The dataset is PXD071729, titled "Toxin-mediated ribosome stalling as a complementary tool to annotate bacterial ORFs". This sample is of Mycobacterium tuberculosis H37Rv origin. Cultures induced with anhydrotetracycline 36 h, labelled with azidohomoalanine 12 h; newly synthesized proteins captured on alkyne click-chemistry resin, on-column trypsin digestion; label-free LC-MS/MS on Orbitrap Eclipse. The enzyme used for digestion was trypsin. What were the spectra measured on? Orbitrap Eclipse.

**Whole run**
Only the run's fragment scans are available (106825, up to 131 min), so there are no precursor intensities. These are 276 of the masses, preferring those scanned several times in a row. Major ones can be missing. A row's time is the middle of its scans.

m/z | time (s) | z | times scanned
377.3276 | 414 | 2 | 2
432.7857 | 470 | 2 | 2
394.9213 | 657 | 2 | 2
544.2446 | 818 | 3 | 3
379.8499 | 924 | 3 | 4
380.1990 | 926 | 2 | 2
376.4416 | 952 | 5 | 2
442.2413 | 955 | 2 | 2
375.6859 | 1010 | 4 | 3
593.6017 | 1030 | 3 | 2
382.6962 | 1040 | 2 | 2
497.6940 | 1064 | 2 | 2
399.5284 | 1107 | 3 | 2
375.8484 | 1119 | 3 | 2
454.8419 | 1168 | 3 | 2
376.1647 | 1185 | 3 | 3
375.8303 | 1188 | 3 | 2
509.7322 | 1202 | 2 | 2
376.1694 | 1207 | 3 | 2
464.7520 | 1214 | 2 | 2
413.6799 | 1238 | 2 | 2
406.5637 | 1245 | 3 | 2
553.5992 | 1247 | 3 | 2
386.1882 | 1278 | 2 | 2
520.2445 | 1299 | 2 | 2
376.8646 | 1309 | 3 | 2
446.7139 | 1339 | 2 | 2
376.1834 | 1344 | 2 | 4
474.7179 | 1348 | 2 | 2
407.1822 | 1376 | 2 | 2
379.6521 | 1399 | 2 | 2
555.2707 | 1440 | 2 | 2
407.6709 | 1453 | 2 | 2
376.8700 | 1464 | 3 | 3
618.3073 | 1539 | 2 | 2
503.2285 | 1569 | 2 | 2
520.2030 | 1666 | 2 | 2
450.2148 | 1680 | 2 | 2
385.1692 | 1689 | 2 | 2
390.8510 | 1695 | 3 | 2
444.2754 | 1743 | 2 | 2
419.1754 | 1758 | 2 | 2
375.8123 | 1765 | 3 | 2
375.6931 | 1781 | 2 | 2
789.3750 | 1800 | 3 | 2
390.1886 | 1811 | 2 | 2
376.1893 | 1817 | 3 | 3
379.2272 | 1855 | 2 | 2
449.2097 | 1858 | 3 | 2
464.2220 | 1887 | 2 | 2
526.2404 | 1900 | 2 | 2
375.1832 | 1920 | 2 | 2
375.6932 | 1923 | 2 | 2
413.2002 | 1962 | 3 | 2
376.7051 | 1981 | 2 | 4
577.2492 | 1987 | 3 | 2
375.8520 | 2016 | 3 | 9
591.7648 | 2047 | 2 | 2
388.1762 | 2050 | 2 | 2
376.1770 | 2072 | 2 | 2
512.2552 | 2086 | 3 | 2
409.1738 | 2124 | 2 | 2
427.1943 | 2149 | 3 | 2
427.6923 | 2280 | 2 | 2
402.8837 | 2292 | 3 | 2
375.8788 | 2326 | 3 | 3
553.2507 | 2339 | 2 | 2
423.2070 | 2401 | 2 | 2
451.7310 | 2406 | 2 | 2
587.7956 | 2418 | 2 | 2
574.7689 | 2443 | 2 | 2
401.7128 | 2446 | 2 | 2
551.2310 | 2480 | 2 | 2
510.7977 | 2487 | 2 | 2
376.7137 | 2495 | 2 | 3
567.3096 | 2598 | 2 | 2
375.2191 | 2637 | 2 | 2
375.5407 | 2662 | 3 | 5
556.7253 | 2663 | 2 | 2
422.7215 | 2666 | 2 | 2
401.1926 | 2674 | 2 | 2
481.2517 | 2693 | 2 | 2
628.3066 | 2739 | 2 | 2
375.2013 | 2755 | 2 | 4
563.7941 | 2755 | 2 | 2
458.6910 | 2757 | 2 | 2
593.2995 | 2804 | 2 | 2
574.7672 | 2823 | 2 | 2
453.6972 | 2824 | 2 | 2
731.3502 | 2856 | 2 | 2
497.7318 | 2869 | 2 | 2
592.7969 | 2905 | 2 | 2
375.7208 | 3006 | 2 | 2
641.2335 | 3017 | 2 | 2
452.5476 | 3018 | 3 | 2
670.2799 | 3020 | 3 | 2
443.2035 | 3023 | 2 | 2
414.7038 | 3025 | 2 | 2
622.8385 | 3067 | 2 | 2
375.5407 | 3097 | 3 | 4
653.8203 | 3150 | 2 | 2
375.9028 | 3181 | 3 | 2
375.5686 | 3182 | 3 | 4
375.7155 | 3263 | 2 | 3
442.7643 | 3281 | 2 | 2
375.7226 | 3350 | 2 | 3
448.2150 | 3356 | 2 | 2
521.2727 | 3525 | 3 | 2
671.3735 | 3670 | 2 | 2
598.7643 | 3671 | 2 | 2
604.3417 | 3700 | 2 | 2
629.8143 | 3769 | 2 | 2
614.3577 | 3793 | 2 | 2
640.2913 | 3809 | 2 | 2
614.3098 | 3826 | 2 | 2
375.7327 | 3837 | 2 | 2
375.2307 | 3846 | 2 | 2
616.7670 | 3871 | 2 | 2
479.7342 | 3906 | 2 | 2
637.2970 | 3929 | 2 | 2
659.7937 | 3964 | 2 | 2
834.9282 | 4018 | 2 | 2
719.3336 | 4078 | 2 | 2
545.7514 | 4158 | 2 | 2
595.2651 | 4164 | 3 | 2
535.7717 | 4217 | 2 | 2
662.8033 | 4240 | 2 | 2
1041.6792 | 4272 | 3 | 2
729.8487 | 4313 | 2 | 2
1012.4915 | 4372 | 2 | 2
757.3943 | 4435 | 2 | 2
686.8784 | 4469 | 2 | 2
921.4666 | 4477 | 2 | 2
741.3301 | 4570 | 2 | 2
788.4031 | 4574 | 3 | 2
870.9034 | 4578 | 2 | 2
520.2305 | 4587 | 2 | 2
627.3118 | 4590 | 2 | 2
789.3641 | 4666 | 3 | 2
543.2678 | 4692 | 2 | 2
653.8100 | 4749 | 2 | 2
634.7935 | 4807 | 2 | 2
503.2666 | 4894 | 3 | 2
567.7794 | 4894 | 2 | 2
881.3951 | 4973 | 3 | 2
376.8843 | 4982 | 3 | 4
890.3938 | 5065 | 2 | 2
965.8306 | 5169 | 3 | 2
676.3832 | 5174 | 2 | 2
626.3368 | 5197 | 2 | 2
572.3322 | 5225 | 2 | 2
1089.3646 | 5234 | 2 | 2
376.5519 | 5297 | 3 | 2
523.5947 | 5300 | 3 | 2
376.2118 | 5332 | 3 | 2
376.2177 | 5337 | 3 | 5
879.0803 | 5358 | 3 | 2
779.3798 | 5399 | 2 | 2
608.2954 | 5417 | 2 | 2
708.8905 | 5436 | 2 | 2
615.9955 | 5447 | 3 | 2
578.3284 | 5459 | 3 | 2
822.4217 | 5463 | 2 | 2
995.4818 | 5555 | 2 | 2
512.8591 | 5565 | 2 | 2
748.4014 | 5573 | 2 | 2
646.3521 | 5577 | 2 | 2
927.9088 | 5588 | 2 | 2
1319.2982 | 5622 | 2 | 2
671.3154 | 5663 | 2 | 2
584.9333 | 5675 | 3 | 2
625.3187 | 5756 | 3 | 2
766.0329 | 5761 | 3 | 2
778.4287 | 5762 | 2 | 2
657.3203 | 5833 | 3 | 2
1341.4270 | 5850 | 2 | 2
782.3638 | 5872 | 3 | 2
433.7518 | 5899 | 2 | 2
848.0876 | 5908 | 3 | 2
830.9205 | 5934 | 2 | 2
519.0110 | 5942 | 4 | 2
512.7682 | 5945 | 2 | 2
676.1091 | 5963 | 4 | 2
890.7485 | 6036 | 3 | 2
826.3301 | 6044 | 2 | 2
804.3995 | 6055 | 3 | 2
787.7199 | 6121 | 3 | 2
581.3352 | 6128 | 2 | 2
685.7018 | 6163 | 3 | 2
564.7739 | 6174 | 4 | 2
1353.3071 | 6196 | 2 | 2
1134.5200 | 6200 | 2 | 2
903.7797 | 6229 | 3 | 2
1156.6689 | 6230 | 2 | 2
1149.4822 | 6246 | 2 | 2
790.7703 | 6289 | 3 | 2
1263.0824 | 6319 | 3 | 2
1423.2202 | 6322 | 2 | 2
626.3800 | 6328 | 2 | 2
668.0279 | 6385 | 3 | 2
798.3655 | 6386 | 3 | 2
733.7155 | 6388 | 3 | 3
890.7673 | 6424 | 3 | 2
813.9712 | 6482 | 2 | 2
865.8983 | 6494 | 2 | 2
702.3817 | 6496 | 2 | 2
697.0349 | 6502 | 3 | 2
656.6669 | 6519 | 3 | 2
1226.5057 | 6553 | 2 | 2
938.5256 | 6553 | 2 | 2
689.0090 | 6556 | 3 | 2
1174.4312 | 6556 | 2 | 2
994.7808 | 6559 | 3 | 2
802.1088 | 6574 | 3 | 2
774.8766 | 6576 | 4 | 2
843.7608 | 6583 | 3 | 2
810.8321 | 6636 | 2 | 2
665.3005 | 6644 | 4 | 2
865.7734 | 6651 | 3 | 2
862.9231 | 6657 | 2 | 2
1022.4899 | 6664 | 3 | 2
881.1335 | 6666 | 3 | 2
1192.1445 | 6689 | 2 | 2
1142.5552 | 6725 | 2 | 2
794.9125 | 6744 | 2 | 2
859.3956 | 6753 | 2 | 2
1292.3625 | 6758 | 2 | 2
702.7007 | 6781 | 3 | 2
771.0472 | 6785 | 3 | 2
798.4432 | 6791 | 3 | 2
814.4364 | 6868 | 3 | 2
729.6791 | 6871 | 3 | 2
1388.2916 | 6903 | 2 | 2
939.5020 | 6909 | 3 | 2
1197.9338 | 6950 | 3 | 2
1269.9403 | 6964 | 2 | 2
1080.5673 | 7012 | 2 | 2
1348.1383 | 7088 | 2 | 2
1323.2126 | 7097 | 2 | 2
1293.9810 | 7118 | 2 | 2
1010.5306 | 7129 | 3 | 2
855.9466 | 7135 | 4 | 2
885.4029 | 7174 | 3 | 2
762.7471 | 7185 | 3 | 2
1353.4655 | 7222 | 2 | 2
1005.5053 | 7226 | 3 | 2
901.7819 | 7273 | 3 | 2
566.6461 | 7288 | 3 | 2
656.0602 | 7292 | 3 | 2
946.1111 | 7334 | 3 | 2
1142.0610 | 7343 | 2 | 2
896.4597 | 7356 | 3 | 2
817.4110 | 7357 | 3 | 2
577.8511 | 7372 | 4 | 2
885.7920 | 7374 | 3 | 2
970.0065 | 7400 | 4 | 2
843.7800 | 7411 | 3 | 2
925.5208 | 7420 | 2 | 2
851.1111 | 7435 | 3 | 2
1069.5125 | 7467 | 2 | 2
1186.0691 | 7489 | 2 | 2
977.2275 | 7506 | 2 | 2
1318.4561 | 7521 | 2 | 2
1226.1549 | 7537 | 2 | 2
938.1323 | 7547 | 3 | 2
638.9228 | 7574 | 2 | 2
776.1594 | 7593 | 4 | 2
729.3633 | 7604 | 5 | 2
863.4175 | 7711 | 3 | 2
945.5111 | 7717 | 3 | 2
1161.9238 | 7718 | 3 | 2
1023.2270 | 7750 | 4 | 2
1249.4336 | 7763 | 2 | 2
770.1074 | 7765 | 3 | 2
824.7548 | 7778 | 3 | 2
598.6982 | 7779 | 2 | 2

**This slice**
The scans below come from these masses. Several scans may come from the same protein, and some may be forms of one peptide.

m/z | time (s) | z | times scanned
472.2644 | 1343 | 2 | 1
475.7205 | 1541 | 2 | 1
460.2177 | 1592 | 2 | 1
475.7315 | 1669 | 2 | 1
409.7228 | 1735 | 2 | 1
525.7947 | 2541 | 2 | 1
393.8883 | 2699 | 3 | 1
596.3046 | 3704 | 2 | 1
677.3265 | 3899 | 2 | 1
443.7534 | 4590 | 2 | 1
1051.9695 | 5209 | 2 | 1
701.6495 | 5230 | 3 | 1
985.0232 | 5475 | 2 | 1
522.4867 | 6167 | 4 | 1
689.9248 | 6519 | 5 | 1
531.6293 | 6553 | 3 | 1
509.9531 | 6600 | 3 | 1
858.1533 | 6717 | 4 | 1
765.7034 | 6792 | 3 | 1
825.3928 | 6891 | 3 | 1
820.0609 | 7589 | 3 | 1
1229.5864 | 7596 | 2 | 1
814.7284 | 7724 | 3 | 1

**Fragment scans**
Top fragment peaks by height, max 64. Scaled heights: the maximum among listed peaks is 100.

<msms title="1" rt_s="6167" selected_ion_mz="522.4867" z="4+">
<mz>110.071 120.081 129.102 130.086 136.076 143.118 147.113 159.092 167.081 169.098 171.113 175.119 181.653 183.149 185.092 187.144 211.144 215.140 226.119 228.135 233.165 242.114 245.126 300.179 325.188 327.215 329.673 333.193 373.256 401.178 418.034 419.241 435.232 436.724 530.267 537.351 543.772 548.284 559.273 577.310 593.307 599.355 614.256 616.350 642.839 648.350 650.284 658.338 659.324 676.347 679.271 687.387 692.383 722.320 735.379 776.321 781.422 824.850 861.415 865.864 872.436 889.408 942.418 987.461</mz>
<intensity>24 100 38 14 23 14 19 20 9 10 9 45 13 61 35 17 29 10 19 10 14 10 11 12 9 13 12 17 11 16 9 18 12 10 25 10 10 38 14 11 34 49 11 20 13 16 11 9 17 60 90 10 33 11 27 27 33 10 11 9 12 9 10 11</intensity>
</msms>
Peptide matches:
- PLFGDNGSGM[Oxidation]HC[Carbamidomethyl]HQSLWK, 80%
Source protein: Glutamine synthetase (glnA1, P9WN39), if the peptide is right
Matched peaks:
120.081  immonium F
183.149  a2
129.102  y1-H2O
211.144  b2
530.267  b5
110.071  immonium H
159.092  immonium W
147.113  y1
333.193  y2
130.086  y1-NH3
650.284  y10++
722.320  y12++

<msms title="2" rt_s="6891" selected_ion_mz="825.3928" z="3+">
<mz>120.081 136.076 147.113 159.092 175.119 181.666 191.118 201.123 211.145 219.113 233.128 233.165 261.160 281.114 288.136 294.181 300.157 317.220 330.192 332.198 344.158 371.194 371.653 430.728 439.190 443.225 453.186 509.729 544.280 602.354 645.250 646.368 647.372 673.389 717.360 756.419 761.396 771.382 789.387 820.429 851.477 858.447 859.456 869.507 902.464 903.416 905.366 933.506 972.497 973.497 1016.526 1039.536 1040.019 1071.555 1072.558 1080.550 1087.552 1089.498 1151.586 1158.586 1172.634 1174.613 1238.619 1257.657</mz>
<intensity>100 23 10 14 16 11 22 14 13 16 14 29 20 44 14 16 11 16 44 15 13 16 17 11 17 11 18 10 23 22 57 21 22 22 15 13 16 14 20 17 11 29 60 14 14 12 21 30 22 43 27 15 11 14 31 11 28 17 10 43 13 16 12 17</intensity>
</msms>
Peptide matches:
- SPDSSGNPYLAFSAM[Oxidation]LM[Oxidation]AGLDGIK, 99%
Source protein: Glutamine synthetase (glnA1, P9WN39)
Matched peaks:
120.081  immonium F
645.250  b7
933.506  y9
136.076  immonium Y
602.354  y6
673.389  y7
972.497  y18++
905.366  b9
820.429  y8
1089.498  b11
1174.613  y12-CH4SO
317.220  y3
332.198  int(LAF)
869.507  y9-CH4SO
1238.619  y12
1080.550  y10
1151.586  y11
147.113  y1
Probably mixed in: AALDPTGYLNAAVLFD (2+, m/z 825.92): y2 281.114, b4 371.194, b8 789.387, b9 902.464, b11 1087.552, b12 1158.586, b13 1257.657

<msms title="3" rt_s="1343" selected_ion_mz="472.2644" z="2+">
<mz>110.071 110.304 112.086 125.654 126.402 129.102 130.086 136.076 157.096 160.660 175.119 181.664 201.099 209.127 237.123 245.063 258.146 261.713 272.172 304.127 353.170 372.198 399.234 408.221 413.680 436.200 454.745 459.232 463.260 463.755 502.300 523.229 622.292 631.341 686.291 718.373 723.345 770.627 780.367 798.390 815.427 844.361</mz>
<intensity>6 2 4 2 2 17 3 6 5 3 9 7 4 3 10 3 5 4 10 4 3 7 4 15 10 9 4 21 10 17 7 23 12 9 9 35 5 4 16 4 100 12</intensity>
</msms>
Peptide matches:
- KPSEVVRE, 98%
Source protein: Multifunctional non-homologous end joining DNA repair protein LigD (ligD, P9WNV3)
Matched peaks:
815.427  y7
718.373  y6
463.755  parent-NH3++
408.221  y7++
463.260  parent-H2O++
631.341  y5
502.300  y4
112.086  immonium R-NH3
209.127  b2-NH3
Probably mixed in: VGTYSGGM[Oxidation]R (2+, m/z 472.22): b2 157.096, y1 175.119, b3 258.146, y4 436.200, y5 523.229, y6 686.291, y8 844.361

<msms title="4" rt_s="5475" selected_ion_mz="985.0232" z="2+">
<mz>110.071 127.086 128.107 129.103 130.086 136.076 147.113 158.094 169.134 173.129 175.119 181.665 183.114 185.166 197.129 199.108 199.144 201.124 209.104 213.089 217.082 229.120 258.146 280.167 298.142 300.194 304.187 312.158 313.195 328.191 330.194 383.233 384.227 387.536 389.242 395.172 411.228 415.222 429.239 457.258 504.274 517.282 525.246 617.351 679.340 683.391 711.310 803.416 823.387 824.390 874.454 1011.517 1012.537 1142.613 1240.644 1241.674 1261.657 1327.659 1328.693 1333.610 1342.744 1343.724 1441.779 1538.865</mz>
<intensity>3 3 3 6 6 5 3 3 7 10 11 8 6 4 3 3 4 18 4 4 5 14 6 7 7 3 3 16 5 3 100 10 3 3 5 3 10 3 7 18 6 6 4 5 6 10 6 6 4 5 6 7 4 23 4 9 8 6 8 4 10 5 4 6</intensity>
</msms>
Peptide matches:
- LDTVVISTQHAADIDLEK via the M+1 peak, 90%
Source protein: S-adenosylmethionine synthase (metK, P9WGV1)
Matched peaks:
201.124  a2
312.158  b3-H2O
229.120  b2
411.228  b4-H2O
429.239  b4
1011.517  y9
1327.659  y12
129.103  y1-H2O
803.416  y7
874.454  y8
504.274  y4
130.086  y1-NH3
258.146  y2-H2O
617.351  y5
389.242  y3
1240.644  y11
110.071  immonium H
147.113  y1
300.194  int(TVV)
415.222  int(DTVV)
395.172  int(HAAD)

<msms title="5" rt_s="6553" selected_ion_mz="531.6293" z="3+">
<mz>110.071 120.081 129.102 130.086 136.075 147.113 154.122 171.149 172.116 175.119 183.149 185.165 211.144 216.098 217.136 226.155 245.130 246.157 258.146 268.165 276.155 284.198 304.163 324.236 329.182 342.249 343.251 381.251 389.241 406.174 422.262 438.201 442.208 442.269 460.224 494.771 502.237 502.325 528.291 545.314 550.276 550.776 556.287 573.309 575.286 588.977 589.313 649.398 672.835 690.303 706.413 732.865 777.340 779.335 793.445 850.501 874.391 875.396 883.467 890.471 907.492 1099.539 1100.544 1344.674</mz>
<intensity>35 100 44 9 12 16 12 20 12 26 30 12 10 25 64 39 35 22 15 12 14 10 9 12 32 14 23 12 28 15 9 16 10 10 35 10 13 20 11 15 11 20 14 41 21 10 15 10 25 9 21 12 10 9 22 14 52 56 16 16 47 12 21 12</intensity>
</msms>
Peptide matches:
- MLTNLINSGFILEK, 99%
Source protein: Glutamine synthetase (glnA1, P9WN39)
Matched peaks:
120.081  immonium F
217.136  a2
907.492  y8
129.102  y1-H2O
573.309  b5
460.224  b4
245.130  b2
329.182  int(LTN)
389.241  y3
793.445  y7
706.413  y6
502.325  y4
890.471  y8-NH3
147.113  y1
406.174  int(NSGF)
258.146  y2-H2O
545.314  a5
276.155  y2
556.287  b5-NH3
442.269  int(LTNL)
442.208  b4-H2O
649.398  y5
130.086  y1-NH3
Probably mixed in: FPLGLIHPFPKPSDAEEAR (4+, m/z 531.03): y1 175.119, y2 246.157, y6 690.303, y7 777.340, y8 874.391, y10 1099.539

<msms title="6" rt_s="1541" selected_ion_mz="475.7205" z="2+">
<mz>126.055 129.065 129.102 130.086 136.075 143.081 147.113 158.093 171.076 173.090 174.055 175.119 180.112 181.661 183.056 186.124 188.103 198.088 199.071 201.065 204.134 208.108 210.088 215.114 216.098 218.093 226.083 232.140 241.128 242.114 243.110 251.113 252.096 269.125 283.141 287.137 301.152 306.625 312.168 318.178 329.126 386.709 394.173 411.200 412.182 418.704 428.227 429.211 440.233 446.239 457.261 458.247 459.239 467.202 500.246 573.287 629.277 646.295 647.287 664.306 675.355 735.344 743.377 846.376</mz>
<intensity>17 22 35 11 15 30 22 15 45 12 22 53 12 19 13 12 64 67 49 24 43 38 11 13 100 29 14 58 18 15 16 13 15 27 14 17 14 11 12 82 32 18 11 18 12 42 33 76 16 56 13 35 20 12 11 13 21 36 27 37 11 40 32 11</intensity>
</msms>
Peptide matches:
- NTAW[Dioxidation]QNGK, 90%
Source protein: Glutamine synthetase (glnA1, P9WN39)
Matched peaks:
216.098  b2
318.178  y3
429.211  y4-NH3
198.088  b2-H2O
188.103  a2
446.239  y4
199.071  b2-NH3
204.134  y2
418.704  y7++
735.344  y6
664.306  y5
129.102  y1-H2O
428.227  y4-H2O
647.287  y5-NH3
269.125  b3-H2O
147.113  y1
287.137  b3
243.110  int(QN)
301.152  y3-NH3
215.114  int(QN-CO)
467.202  parent-NH3++
186.124  y2-H2O
130.086  y1-NH3

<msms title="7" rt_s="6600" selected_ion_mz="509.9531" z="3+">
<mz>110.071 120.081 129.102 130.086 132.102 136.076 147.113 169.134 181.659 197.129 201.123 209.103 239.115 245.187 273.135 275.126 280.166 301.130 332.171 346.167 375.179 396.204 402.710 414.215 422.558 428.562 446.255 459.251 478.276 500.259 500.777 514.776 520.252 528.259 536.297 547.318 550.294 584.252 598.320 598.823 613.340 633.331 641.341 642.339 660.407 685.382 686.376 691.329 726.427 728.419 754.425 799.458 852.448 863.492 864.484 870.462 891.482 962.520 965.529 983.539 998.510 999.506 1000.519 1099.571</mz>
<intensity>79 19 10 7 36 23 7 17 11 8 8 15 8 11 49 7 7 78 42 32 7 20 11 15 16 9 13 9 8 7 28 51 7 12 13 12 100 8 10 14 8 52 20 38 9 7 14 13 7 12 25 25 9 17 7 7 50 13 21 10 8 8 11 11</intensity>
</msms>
Peptide matches:
- HYIGGLLHHAPSLL, 99%
Source protein: Glutamine synthetase (glnA1, P9WN39)
Matched peaks:
550.294  b10++
110.071  immonium H
301.130  b2
633.331  b12-H2O++
514.776  b9++
891.482  b8
273.135  a2
642.339  b12++
132.102  y1
754.425  b7
136.076  immonium Y
641.341  b6
396.204  b3-H2O
863.492  a8
414.215  b3
209.103  int(HA)
598.823  b11++
528.259  b5
1099.571  b10
245.187  y2
201.123  int(SL)
726.427  a7
500.259  a5
275.126  int(HH)

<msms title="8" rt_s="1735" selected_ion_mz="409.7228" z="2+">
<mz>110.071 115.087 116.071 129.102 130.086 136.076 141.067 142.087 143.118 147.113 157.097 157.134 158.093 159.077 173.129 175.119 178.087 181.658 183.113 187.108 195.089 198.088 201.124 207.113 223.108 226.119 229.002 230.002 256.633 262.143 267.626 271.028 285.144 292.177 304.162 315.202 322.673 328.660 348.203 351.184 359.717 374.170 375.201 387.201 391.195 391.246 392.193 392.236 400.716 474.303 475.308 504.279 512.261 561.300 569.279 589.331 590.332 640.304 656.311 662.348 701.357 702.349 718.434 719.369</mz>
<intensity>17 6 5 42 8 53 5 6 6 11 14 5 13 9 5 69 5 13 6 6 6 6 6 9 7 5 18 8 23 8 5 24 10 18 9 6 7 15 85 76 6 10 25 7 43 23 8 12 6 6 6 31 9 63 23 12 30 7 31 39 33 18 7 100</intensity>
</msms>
Peptide matches:
- VGTGLSER, 99%
Source protein: Multifunctional non-homologous end joining DNA repair protein LigD (ligD, P9WNV3)
Matched peaks:
719.369  y7
351.184  y7-H2O++
175.119  y1
561.300  y5
391.195  y3
129.102  a2
662.348  y6
701.357  y7-H2O
504.279  y4
702.349  y7-NH3
157.097  b2
158.093  y1-NH3
374.170  y3-NH3
159.077  int(GT)
304.162  y2
322.673  y6-H2O++
183.113  int(LS-H2O)
400.716  parent-H2O++
201.124  int(LS)
141.067  int(GT-H2O)
173.129  int(LS-CO)

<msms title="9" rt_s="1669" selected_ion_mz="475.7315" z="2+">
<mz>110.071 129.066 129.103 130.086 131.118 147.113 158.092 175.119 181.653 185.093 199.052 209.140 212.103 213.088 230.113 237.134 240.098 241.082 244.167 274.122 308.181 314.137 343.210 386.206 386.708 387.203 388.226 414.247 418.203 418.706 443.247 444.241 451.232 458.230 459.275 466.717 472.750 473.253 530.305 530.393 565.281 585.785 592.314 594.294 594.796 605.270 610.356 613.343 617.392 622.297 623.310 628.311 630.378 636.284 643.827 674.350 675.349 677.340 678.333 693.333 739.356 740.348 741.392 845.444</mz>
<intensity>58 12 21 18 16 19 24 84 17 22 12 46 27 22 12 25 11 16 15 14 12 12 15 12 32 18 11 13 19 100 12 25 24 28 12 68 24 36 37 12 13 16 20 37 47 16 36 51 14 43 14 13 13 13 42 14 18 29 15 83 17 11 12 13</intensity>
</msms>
Peptide matches:
- LC[Carbamidomethyl]M[Oxidation]AAVNR, 99%
Source protein: Cytochrome P450 143 (cyp143, P9WPL3)
Matched peaks:
175.119  y1
613.343  y6-CH4SO
530.305  y5
677.340  y6
158.092  y1-NH3
274.122  b2
388.226  y3

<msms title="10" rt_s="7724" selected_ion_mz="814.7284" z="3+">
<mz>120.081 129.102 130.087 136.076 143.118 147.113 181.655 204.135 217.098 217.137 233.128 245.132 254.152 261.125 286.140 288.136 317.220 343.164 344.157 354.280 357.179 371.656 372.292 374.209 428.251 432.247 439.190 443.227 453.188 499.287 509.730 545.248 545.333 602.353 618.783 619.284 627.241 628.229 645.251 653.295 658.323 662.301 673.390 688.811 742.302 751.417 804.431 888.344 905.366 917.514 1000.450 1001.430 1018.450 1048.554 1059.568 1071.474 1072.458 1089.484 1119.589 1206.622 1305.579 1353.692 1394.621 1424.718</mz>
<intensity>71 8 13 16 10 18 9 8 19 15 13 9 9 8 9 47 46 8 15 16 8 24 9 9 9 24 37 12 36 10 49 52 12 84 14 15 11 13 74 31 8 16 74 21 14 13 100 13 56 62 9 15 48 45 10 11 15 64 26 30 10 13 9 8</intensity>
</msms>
Compared with scan 2, this peptide measures about 31.99 Da lighter. Shared peaks include that scan's b7, b9, b11, y1, y3, y6 and y7. Moved by the same mass: scan 2's y10 to 1048.554, y11 to 1119.589, y12 to 1206.622.
Peptide matches:
- SPDSSGNPYLAFSAMLMAGLDGIK, 55%
- PSDSSGNPYLAFSAMLMAGLDGIK, 45%
These differ by one swap of neighbours.
Source protein: Glutamine synthetase (glnA1, P9WN39), if the peptide is right
Matched peaks for the first candidate:
804.431  y8
602.353  y6
673.390  y7
645.251  b7
120.081  immonium F
1089.484  b11
917.514  y9
905.366  b9
1018.450  b10
317.220  y3
1048.554  y10
1206.622  y12
1119.589  y11
432.247  y4
147.113  y1
136.076  immonium Y
1072.458  b11-NH3
217.137  int(ML-CO)
1001.430  b10-NH3
742.302  b8
1353.692  y13
888.344  b9-NH3
233.128  int(PY-CO)
130.087  y1-NH3
628.229  b7-NH3
545.333  y5
627.241  b7-H2O
1071.474  b11-H2O
1305.579  b13-H2O
1000.450  b10-H2O
374.209  int(PYL)
1394.621  b14
286.140  int(GLD)
245.132  int(ML)
129.102  y1-H2O
357.179  int(AGLD)
1424.718  y14
261.125  int(PY)
343.164  int(GLDG)

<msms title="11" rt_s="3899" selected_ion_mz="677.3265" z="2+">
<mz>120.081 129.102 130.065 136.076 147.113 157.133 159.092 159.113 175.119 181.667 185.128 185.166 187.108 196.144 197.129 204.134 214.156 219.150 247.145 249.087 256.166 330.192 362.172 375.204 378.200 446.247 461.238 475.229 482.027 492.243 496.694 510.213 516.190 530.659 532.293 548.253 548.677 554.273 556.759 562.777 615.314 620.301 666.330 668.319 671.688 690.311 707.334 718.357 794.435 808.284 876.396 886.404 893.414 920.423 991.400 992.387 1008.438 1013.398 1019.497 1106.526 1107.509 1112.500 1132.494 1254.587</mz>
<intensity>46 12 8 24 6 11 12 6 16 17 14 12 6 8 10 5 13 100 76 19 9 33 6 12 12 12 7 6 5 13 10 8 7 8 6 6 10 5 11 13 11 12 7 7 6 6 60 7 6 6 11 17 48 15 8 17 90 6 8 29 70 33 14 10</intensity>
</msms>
Peptide matches:
- VFVDWSQNSGSK, 99%
Source protein: Multifunctional non-homologous end joining DNA repair protein LigD (ligD, P9WNV3)
Matched peaks:
219.150  a2
1008.438  y9
247.145  b2
1107.509  y10
707.334  y7
893.414  y8
120.081  immonium F
492.243  y5
159.092  immonium W
129.102  y1-H2O
620.301  y6
378.200  y4
1254.587  y11
461.238  b4
668.319  parent-H2O++
690.311  y7-NH3
147.113  y1
362.172  int(FVD)
548.253  int(FVDW)

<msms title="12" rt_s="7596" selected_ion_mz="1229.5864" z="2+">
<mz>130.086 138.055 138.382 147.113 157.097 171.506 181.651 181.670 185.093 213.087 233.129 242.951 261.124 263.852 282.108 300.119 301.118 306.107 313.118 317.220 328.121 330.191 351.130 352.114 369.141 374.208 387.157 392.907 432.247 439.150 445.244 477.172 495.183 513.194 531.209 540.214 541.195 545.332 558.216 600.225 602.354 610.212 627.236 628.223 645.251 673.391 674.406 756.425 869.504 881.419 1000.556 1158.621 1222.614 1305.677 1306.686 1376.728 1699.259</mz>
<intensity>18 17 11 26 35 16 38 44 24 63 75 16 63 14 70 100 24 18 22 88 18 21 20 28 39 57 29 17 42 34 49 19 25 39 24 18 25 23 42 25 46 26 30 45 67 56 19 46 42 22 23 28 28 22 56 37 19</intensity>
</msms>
Against scan 2, the neutral mass is about 16.00 Da lighter. The peaks in common include that scan's b7, y1, y3, y6 and y7. Shifted by that mass: that scan's y12 to 1222.614.
Peptide matches:
- SPDSSGNPYLAFSAM[Oxidation]LMAGLDGIK, 65%
- SPDSSGNPYLAFSAMLM[Oxidation]AGLDGIK, 35%
Too few site-determining ions to place the modification firmly.
Source protein: Glutamine synthetase (glnA1, P9WN39)
Matched peaks for the first candidate:
300.119  b3
317.220  y3
233.129  int(PY-CO)
282.108  b3-H2O
645.251  b7
213.087  int(PD)
261.124  int(PY)
374.208  int(PYL)
673.391  y7
445.244  int(PYLA)
602.354  y6
628.223  b7-NH3
432.247  y4
558.216  int(PDSSGN)
513.194  b6-H2O
369.141  b4-H2O
1376.728  y14-CH4SO
157.097  a2
627.236  b7-H2O
387.157  b4
1158.621  y12-CH4SO
1222.614  y12
147.113  y1
531.209  b6
185.093  b2
1000.556  y10-CH4SO
545.332  y5
130.086  y1-NH3

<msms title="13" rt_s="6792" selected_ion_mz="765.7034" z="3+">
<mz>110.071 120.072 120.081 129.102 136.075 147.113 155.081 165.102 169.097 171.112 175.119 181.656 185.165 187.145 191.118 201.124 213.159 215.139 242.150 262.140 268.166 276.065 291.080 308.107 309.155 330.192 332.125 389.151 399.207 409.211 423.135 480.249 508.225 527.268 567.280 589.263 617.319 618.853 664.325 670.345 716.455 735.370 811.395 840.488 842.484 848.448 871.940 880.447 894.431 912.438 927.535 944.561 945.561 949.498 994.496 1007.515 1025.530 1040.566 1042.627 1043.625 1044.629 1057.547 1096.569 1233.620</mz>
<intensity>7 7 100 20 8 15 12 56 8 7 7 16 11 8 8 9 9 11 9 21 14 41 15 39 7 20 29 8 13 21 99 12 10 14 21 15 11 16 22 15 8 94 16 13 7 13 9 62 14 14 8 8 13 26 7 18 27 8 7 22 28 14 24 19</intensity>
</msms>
Peptide matches:
- FC[Carbamidomethyl]DLPGIMQHFTIPASAFDK, 99%
Source protein: Glutamine synthetase (glnA1, P9WN39)
Matched peaks:
120.081  immonium F
423.135  b3
735.370  y7
880.447  y16++
276.065  int(C[Carbamidomethyl]D)
308.107  b2
949.498  y9
1096.569  y10
664.325  int(PGIMQH)
262.140  y2
567.280  y5
409.211  y3
129.102  y1-H2O
1233.620  y11
147.113  y1
589.263  int(PASAFD)
268.166  int(LPG)
527.268  int(PGIMQ)
399.207  int(PGIM)
848.448  y8
480.249  y4
155.081  int(PG)
617.319  y11++
215.139  int(TI)
871.940  y16-NH3++
169.097  int(PA)
389.151  int(C[Carbamidomethyl]DL)
187.145  int(TI-CO)
110.071  immonium H
171.112  int(GI)
994.496  y18++

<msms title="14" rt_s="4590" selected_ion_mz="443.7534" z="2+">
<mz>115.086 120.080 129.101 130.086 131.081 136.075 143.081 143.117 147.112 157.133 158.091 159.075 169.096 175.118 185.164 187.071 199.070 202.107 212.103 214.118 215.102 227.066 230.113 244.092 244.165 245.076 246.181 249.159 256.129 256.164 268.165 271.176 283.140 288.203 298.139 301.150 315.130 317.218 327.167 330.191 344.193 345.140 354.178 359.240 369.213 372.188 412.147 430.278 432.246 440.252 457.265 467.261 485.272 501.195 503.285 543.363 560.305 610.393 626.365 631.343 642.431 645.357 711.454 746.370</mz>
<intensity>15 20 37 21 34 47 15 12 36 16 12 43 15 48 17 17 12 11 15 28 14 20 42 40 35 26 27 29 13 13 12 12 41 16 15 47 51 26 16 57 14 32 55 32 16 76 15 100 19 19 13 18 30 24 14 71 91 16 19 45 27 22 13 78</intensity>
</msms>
Peptide matches:
- EDVLAALR, 99%
Source protein: Cytochrome P450 143 (cyp143, P9WPL3)
Matched peaks:
430.278  y4
543.363  y5
175.118  y1
359.240  y3
642.431  y6
245.076  b2
227.066  b2-H2O
288.203  y2
271.176  y2-NH3
158.091  y1-NH3
Probably mixed in: SAAAALVDAGADAVK (3+, m/z 443.91): y1 147.112, b2 159.075, b3 230.113, y2 246.181, b4 301.150, y3 317.218, b5 372.188, y4 432.246, b6 485.272, y5 503.285, y6 560.305, y7 631.343, y8 746.370

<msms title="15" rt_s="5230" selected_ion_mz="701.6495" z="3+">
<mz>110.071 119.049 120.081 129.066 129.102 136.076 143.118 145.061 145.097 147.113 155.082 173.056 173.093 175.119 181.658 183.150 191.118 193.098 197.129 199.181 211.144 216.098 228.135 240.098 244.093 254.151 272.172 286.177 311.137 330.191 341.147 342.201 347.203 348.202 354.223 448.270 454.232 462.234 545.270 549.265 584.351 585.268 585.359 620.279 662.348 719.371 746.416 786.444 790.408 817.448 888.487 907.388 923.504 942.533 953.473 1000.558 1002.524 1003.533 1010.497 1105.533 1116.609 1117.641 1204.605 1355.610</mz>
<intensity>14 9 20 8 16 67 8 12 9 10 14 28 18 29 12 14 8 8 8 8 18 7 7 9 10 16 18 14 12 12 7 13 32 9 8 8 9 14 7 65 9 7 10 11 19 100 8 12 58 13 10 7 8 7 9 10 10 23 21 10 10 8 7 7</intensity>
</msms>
Peptide matches:
- DGAPLMYDETGYAGLSDTAR, 99%
Source protein: Glutamine synthetase (glnA1, P9WN39)
Matched peaks:
719.371  y7
136.076  immonium Y
549.265  y5
790.408  y8
347.203  y3
175.119  y1
173.056  b2
1010.497  y10
662.348  y6
211.144  int(PL)
173.093  int(TA)
183.150  int(PL-CO)
462.234  y4
155.082  int(TA-H2O)
145.061  a2
620.279  int(PLMYD)
244.093  b3
953.473  y9
145.097  int(TA-CO)
454.232  b5
129.066  int(GA)
216.098  a3
1355.610  y13
585.268  b6
341.147  b4

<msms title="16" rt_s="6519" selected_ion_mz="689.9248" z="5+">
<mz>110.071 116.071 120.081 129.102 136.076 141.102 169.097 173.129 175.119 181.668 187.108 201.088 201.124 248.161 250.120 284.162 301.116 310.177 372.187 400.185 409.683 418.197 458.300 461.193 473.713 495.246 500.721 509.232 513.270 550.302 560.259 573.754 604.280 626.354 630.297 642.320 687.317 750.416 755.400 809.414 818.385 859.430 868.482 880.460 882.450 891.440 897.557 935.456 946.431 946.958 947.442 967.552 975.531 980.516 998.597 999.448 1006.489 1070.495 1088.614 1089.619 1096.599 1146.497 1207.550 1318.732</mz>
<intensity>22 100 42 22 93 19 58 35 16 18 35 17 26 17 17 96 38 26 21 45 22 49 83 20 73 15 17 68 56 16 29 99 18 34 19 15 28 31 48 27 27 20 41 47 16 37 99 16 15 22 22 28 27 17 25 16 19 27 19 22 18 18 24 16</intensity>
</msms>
Peptide matches:
- GHHEVGSGGQAEINYQFNSLLHAADDM[Oxidation]QLYK, 90%
Source protein: Glutamine synthetase (glnA1, P9WN39)
Matched peaks:
573.754  b12++
136.076  immonium Y
473.713  b10++
509.232  b11++
120.081  immonium F
891.440  y15++
560.259  b5
687.317  b14++
1070.495  y9
310.177  y2
1207.550  y10
946.958  y16-NH3++
110.071  immonium H
409.683  b9++
129.102  y1-H2O
461.193  b4
1006.489  y9-CH4SO
630.297  b13++
1146.497  b12
604.280  y10++
500.721  b11-NH3++
999.448  y8
935.456  y8-CH4SO
946.431  b10

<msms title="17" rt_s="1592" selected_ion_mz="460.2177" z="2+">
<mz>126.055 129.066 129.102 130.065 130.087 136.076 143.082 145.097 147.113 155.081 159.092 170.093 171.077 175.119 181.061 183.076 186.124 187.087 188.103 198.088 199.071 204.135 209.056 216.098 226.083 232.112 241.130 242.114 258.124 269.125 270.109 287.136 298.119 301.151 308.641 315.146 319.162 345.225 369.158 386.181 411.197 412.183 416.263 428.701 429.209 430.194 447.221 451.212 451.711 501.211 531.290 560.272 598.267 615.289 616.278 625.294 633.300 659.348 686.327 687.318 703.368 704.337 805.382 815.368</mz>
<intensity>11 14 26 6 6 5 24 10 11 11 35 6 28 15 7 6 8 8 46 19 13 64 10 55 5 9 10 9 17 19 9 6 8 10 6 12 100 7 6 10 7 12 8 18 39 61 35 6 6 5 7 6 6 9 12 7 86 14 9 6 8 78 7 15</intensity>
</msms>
Relative to scan 6, the neutral mass is about 31.01 Da lighter. Shared peaks include scan 6's b2, b3, y1 and y2. Moved by the same mass: scan 6's y5 to 633.300, y6 to 704.337.
Peptide matches:
- NTAWQN[Deamidated]GK, 99%
Source protein: Glutamine synthetase (glnA1, P9WN39)
Matched peaks:
319.162  y3
633.300  y5
704.337  y6
204.135  y2
430.194  y4-NH3
216.098  b2
188.103  a2
429.209  y4-H2O
447.221  y4
159.092  immonium W
129.102  y1-H2O
269.125  b3-H2O
198.088  b2-H2O
258.124  int(AW)
199.071  b2-NH3
616.278  y5-NH3
315.146  int(WQ)
147.113  y1
301.151  y3-H2O
386.181  int(AWQ)
270.109  b3-NH3
186.124  y2-H2O
805.382  y7
451.711  parent-H2O++ isotope
130.087  y1-NH3
308.641  y5-NH3++
451.212  parent-H2O++
287.136  b3
501.211  int(AWQN[Deamidated])

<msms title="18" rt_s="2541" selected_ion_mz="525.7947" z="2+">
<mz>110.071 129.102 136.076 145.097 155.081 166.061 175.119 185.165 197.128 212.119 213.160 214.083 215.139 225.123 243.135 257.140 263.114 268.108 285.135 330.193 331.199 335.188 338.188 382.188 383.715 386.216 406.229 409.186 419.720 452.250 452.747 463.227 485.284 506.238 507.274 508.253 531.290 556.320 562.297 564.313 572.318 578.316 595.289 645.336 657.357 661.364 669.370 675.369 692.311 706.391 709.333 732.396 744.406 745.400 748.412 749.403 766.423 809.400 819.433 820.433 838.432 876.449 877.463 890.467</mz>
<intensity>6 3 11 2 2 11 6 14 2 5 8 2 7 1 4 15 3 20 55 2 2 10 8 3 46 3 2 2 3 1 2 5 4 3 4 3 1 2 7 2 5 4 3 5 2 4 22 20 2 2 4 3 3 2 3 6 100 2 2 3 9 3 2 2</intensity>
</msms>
Peptide matches:
- VLYPATGTTK, 99%
Source protein: Multifunctional non-homologous end joining DNA repair protein LigD (ligD, P9WNV3)
Matched peaks:
675.369  y7
185.165  a2
136.076  immonium Y
838.432  y8
338.188  y7++
213.160  b2
507.274  y5
578.316  y6
419.720  y8++
129.102  y1-H2O
657.357  y7-H2O
331.199  y3-H2O
406.229  y4
Probably mixed in: ELVNSVSM[Oxidation]R (2+, m/z 525.77): y1 175.119, b2 243.135, y3 409.186, y4 508.253, y5 595.289, y6 709.333

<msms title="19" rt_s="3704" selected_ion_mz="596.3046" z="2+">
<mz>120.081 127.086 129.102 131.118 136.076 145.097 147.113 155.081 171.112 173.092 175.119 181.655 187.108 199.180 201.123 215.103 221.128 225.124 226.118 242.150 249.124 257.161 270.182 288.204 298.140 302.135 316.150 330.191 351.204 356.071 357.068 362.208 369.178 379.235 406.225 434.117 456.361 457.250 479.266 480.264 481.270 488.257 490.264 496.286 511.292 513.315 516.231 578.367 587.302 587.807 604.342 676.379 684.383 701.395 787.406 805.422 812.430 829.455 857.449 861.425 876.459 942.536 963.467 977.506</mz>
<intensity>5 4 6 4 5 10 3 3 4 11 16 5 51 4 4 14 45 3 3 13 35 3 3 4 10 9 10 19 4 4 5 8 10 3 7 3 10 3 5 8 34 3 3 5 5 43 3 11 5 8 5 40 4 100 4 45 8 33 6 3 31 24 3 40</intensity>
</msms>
Peptide matches:
- DVTAEYPQLR, 99%
Source protein: Multifunctional non-homologous end joining DNA repair protein LigD (ligD, P9WNV3)
Matched peaks:
187.108  a2
805.422  y6
513.315  y4
977.506  y8
676.379  y5
876.459  y7
175.119  y1
215.103  b2
316.150  b3
298.140  b3-H2O
369.178  b4-H2O
302.135  int(TAE)
496.286  y4-NH3
136.076  immonium Y
587.302  parent-H2O++
787.406  y6-H2O
288.204  y2
516.231  b5
Probably mixed in: TFIQPSQTIR (2+, m/z 595.83): b2 249.124, b3 362.208, b4 490.264, y5 604.342, y6 701.395, y7 829.455, y8 942.536

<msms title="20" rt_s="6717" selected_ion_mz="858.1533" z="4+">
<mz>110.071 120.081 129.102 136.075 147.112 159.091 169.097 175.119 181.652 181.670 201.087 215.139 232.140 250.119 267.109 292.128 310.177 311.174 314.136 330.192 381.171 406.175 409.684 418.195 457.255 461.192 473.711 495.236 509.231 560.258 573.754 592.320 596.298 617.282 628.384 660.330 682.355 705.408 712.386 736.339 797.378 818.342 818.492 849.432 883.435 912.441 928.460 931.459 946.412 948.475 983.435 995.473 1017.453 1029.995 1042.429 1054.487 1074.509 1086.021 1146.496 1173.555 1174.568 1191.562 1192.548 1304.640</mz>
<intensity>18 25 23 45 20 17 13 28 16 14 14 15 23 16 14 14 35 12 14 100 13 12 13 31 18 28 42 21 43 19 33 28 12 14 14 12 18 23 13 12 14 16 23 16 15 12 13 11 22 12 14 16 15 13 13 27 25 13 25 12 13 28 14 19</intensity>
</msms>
Against scan 16, the neutral mass is about 16.00 Da lighter. Recurring here: scan 16's b5, b9++, b10, b10++, b11++, b12, b12++ and y2. Moved by the same mass, divided by the ion's charge: that scan's y8 to 983.435, y9 to 1054.487, y10 to 1191.562, y15++ to 883.435.
Peptide matches:
- GHHEVGSGGQAEINYQFNSLLHAADDMQLYK, 98%
Source protein: Glutamine synthetase (glnA1, P9WN39)
Matched peaks:
136.075  immonium Y
509.231  b11++
473.711  b10++
310.177  y2
573.754  b12++
1191.562  y10
461.192  b4
1054.487  y9
1146.496  b12
120.081  immonium F
129.102  y1-H2O
946.412  b10
147.112  y1
1304.640  y11
560.258  b5
110.071  immonium H
682.355  y5
818.342  b9
1017.453  b11
883.435  y15++
617.282  b6
797.378  y6
201.087  int(AE)
292.128  int(YQ)
314.136  b3-H2O
983.435  y8
267.109  int(HE)
1174.568  y10-H2O isotope
1086.021  y18++
381.171  b8++
409.684  b9++
1173.555  y10-H2O
406.175  int(NYQ)

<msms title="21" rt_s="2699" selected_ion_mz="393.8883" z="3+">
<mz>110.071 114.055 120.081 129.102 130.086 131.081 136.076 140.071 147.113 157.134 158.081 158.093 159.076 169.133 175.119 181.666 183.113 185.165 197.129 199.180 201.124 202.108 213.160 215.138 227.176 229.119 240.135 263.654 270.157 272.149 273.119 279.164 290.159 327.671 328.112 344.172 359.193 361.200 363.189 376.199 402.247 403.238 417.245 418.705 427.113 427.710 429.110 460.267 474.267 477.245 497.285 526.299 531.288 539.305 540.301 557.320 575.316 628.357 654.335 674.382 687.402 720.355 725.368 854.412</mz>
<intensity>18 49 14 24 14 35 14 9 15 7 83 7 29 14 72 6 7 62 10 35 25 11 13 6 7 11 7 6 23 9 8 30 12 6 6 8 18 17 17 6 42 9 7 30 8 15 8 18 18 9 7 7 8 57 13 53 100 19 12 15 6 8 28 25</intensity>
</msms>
Peptide matches:
- LLVEADHGAVR, 99%
Source protein: Multifunctional non-homologous end joining DNA repair protein LigD (ligD, P9WNV3)
Matched peaks:
175.119  y1
539.305  y5
402.247  y4
199.180  a2
418.705  y8-H2O++
725.368  y7
854.412  y8
270.157  y5++
110.071  immonium H
363.189  y7++
427.710  y8++
654.335  y6
477.245  y9++
158.093  y1-NH3
227.176  b2
327.671  y6++

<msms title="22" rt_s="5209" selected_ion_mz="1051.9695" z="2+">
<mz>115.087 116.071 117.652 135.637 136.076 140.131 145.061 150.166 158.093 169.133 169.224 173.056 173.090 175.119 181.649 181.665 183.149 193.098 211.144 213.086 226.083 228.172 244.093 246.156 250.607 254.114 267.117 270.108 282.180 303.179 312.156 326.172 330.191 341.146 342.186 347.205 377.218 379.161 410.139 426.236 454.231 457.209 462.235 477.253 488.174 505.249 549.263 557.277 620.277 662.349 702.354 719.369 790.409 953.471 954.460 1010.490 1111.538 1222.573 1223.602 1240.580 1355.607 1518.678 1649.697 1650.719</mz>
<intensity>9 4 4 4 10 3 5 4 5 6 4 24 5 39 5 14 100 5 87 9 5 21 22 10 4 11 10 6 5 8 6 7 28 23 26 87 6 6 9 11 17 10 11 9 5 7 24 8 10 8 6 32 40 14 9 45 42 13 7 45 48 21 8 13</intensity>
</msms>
Same neutral mass as scan 15, at another charge and at about the same time. Shared peaks include scan 15's y4, y5, y6, y7, y8, y9, y10 and y13.
Peptide matches:
- DGAPLMYDETGYAGLSDTAR, 99%
Source protein: Glutamine synthetase (glnA1, P9WN39)
Matched peaks:
183.149  int(PL-CO)
347.205  y3
211.144  int(PL)
1355.607  y13
1240.580  y12
1010.490  y10
1111.538  y11
790.409  y8
175.119  y1
719.369  y7
342.186  int(PLM)
549.263  y5
173.056  b2
341.146  b4
244.093  b3
1518.678  y14
454.231  b5
953.471  y9
1222.573  y12-H2O
426.236  a5
462.235  y4
136.076  immonium Y
246.156  y2
620.277  int(PLMYD)
410.139  int(MYD)
662.349  y6
1649.697  y15
505.249  int(PLMY)
282.180  int(APL)
145.061  a2
226.083  b3-H2O
158.093  y1-NH3

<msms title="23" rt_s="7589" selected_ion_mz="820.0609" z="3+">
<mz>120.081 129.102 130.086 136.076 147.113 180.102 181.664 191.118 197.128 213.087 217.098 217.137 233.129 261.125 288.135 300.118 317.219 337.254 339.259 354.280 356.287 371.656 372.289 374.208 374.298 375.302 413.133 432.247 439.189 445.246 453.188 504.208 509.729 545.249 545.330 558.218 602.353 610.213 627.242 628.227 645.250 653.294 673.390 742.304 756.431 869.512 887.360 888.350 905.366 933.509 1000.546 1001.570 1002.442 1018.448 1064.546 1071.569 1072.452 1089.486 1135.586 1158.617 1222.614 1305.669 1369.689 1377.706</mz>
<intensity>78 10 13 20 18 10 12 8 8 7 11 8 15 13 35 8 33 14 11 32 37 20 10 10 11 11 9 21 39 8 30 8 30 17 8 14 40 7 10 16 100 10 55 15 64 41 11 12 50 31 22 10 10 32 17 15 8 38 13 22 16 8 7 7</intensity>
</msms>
Relative to scan 2, this peptide measures about 16.00 Da lighter. The peaks in common include scan 2's b7, b9, b11, y1, y3, y6, y7 and y9. Shifted by that mass: that scan's y10 to 1064.546, y11 to 1135.586, y12 to 1222.614.
Peptide matches:
- SPDSSGNPYLAFSAMLM[Oxidation]AGLDGIK, 90%
- PSDSSGNPYLAFSAMLM[Oxidation]AGLDGIK, 5%
These differ by one swap of neighbours.
Source protein: Glutamine synthetase (glnA1, P9WN39)
Matched peaks for the first candidate:
645.250  b7
120.081  immonium F
756.431  y8-CH4SO
673.390  y7
905.366  b9
869.512  y9-CH4SO
602.353  y6
1089.486  b11
317.219  y3
1018.448  b10
933.509  y9
1000.546  y10-CH4SO
1158.617  y12-CH4SO
432.247  y4
136.076  immonium Y
147.113  y1
1064.546  y10
1222.614  y12
628.227  b7-NH3
233.129  int(PY-CO)
742.304  b8
558.218  int(PDSSGN)
261.125  int(PY)
130.086  y1-NH3
1135.586  y11
887.360  b9-H2O
129.102  y1-H2O
627.242  b7-H2O
374.208  int(PYL)
545.330  y5
1072.452  b11-NH3
300.118  b3
445.246  int(PYLA)
213.087  int(PD)
1369.689  y13

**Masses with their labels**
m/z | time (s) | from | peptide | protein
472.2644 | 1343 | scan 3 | KPSEVVRE | ligD
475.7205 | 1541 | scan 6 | NTAW[Dioxidation]QNGK | glnA1
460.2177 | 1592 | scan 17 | NTAWQN[Deamidated]GK | glnA1
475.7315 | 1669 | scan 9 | LC[Carbamidomethyl]M[Oxidation]AAVNR | cyp143
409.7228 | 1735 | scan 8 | VGTGLSER | ligD
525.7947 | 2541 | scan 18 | VLYPATGTTK | ligD
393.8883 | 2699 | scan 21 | LLVEADHGAVR | ligD
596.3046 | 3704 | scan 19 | DVTAEYPQLR | ligD
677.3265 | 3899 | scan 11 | VFVDWSQNSGSK | ligD
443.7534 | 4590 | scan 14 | EDVLAALR | cyp143
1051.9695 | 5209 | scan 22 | DGAPLMYDETGYAGLSDTAR | glnA1
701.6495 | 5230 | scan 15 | DGAPLMYDETGYAGLSDTAR | glnA1
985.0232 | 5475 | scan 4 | LDTVVISTQHAADIDLEK via the M+1 peak | metK
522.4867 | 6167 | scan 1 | PLFGDNGSGM[Oxidation]HC[Carbamidomethyl]HQSLWK (uncertain) | glnA1, if the peptide is right
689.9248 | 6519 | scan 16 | GHHEVGSGGQAEINYQFNSLLHAADDM[Oxidation]QLYK | glnA1
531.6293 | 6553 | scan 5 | MLTNLINSGFILEK | glnA1
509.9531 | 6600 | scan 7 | HYIGGLLHHAPSLL | glnA1
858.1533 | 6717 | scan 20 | GHHEVGSGGQAEINYQFNSLLHAADDMQLYK | glnA1
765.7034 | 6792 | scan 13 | FC[Carbamidomethyl]DLPGIMQHFTIPASAFDK | glnA1
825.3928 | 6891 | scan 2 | SPDSSGNPYLAFSAM[Oxidation]LM[Oxidation]AGLDGIK | glnA1
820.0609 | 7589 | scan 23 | SPDSSGNPYLAFSAMLM[Oxidation]AGLDGIK | glnA1
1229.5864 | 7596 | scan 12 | SPDSSGNPYLAFSAM[Oxidation]LMAGLDGIK (site uncertain) | glnA1
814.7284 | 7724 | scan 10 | SPDSSGNPYLAFSAMLMAGLDGIK (uncertain) | glnA1, if the peptide is right

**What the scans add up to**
- Scans 2, 5, 6, 7, 12, 13, 15, 16, 17, 20, 22 and 23: 7 peptides of Glutamine synthetase (glnA1, P9WN39). These scans cover residues 25-44, 202-246, 251-258, 284-317 and 369-392 of its 478 residues. Scans 1 and 10 may belong here too.
- Scans 3, 8, 11, 18, 19 and 21: 6 peptides of Multifunctional non-homologous end joining DNA repair protein LigD (ligD, P9WNV3). These scans cover residues 17-26, 224-235, 487-497, 505-514, 679-686 and 752-759 of its 759 residues.
- Scans 9 and 14: 2 peptides of Cytochrome P450 143 (cyp143, P9WPL3). These scans cover residues 54-61 and 305-312 of its 393 residues.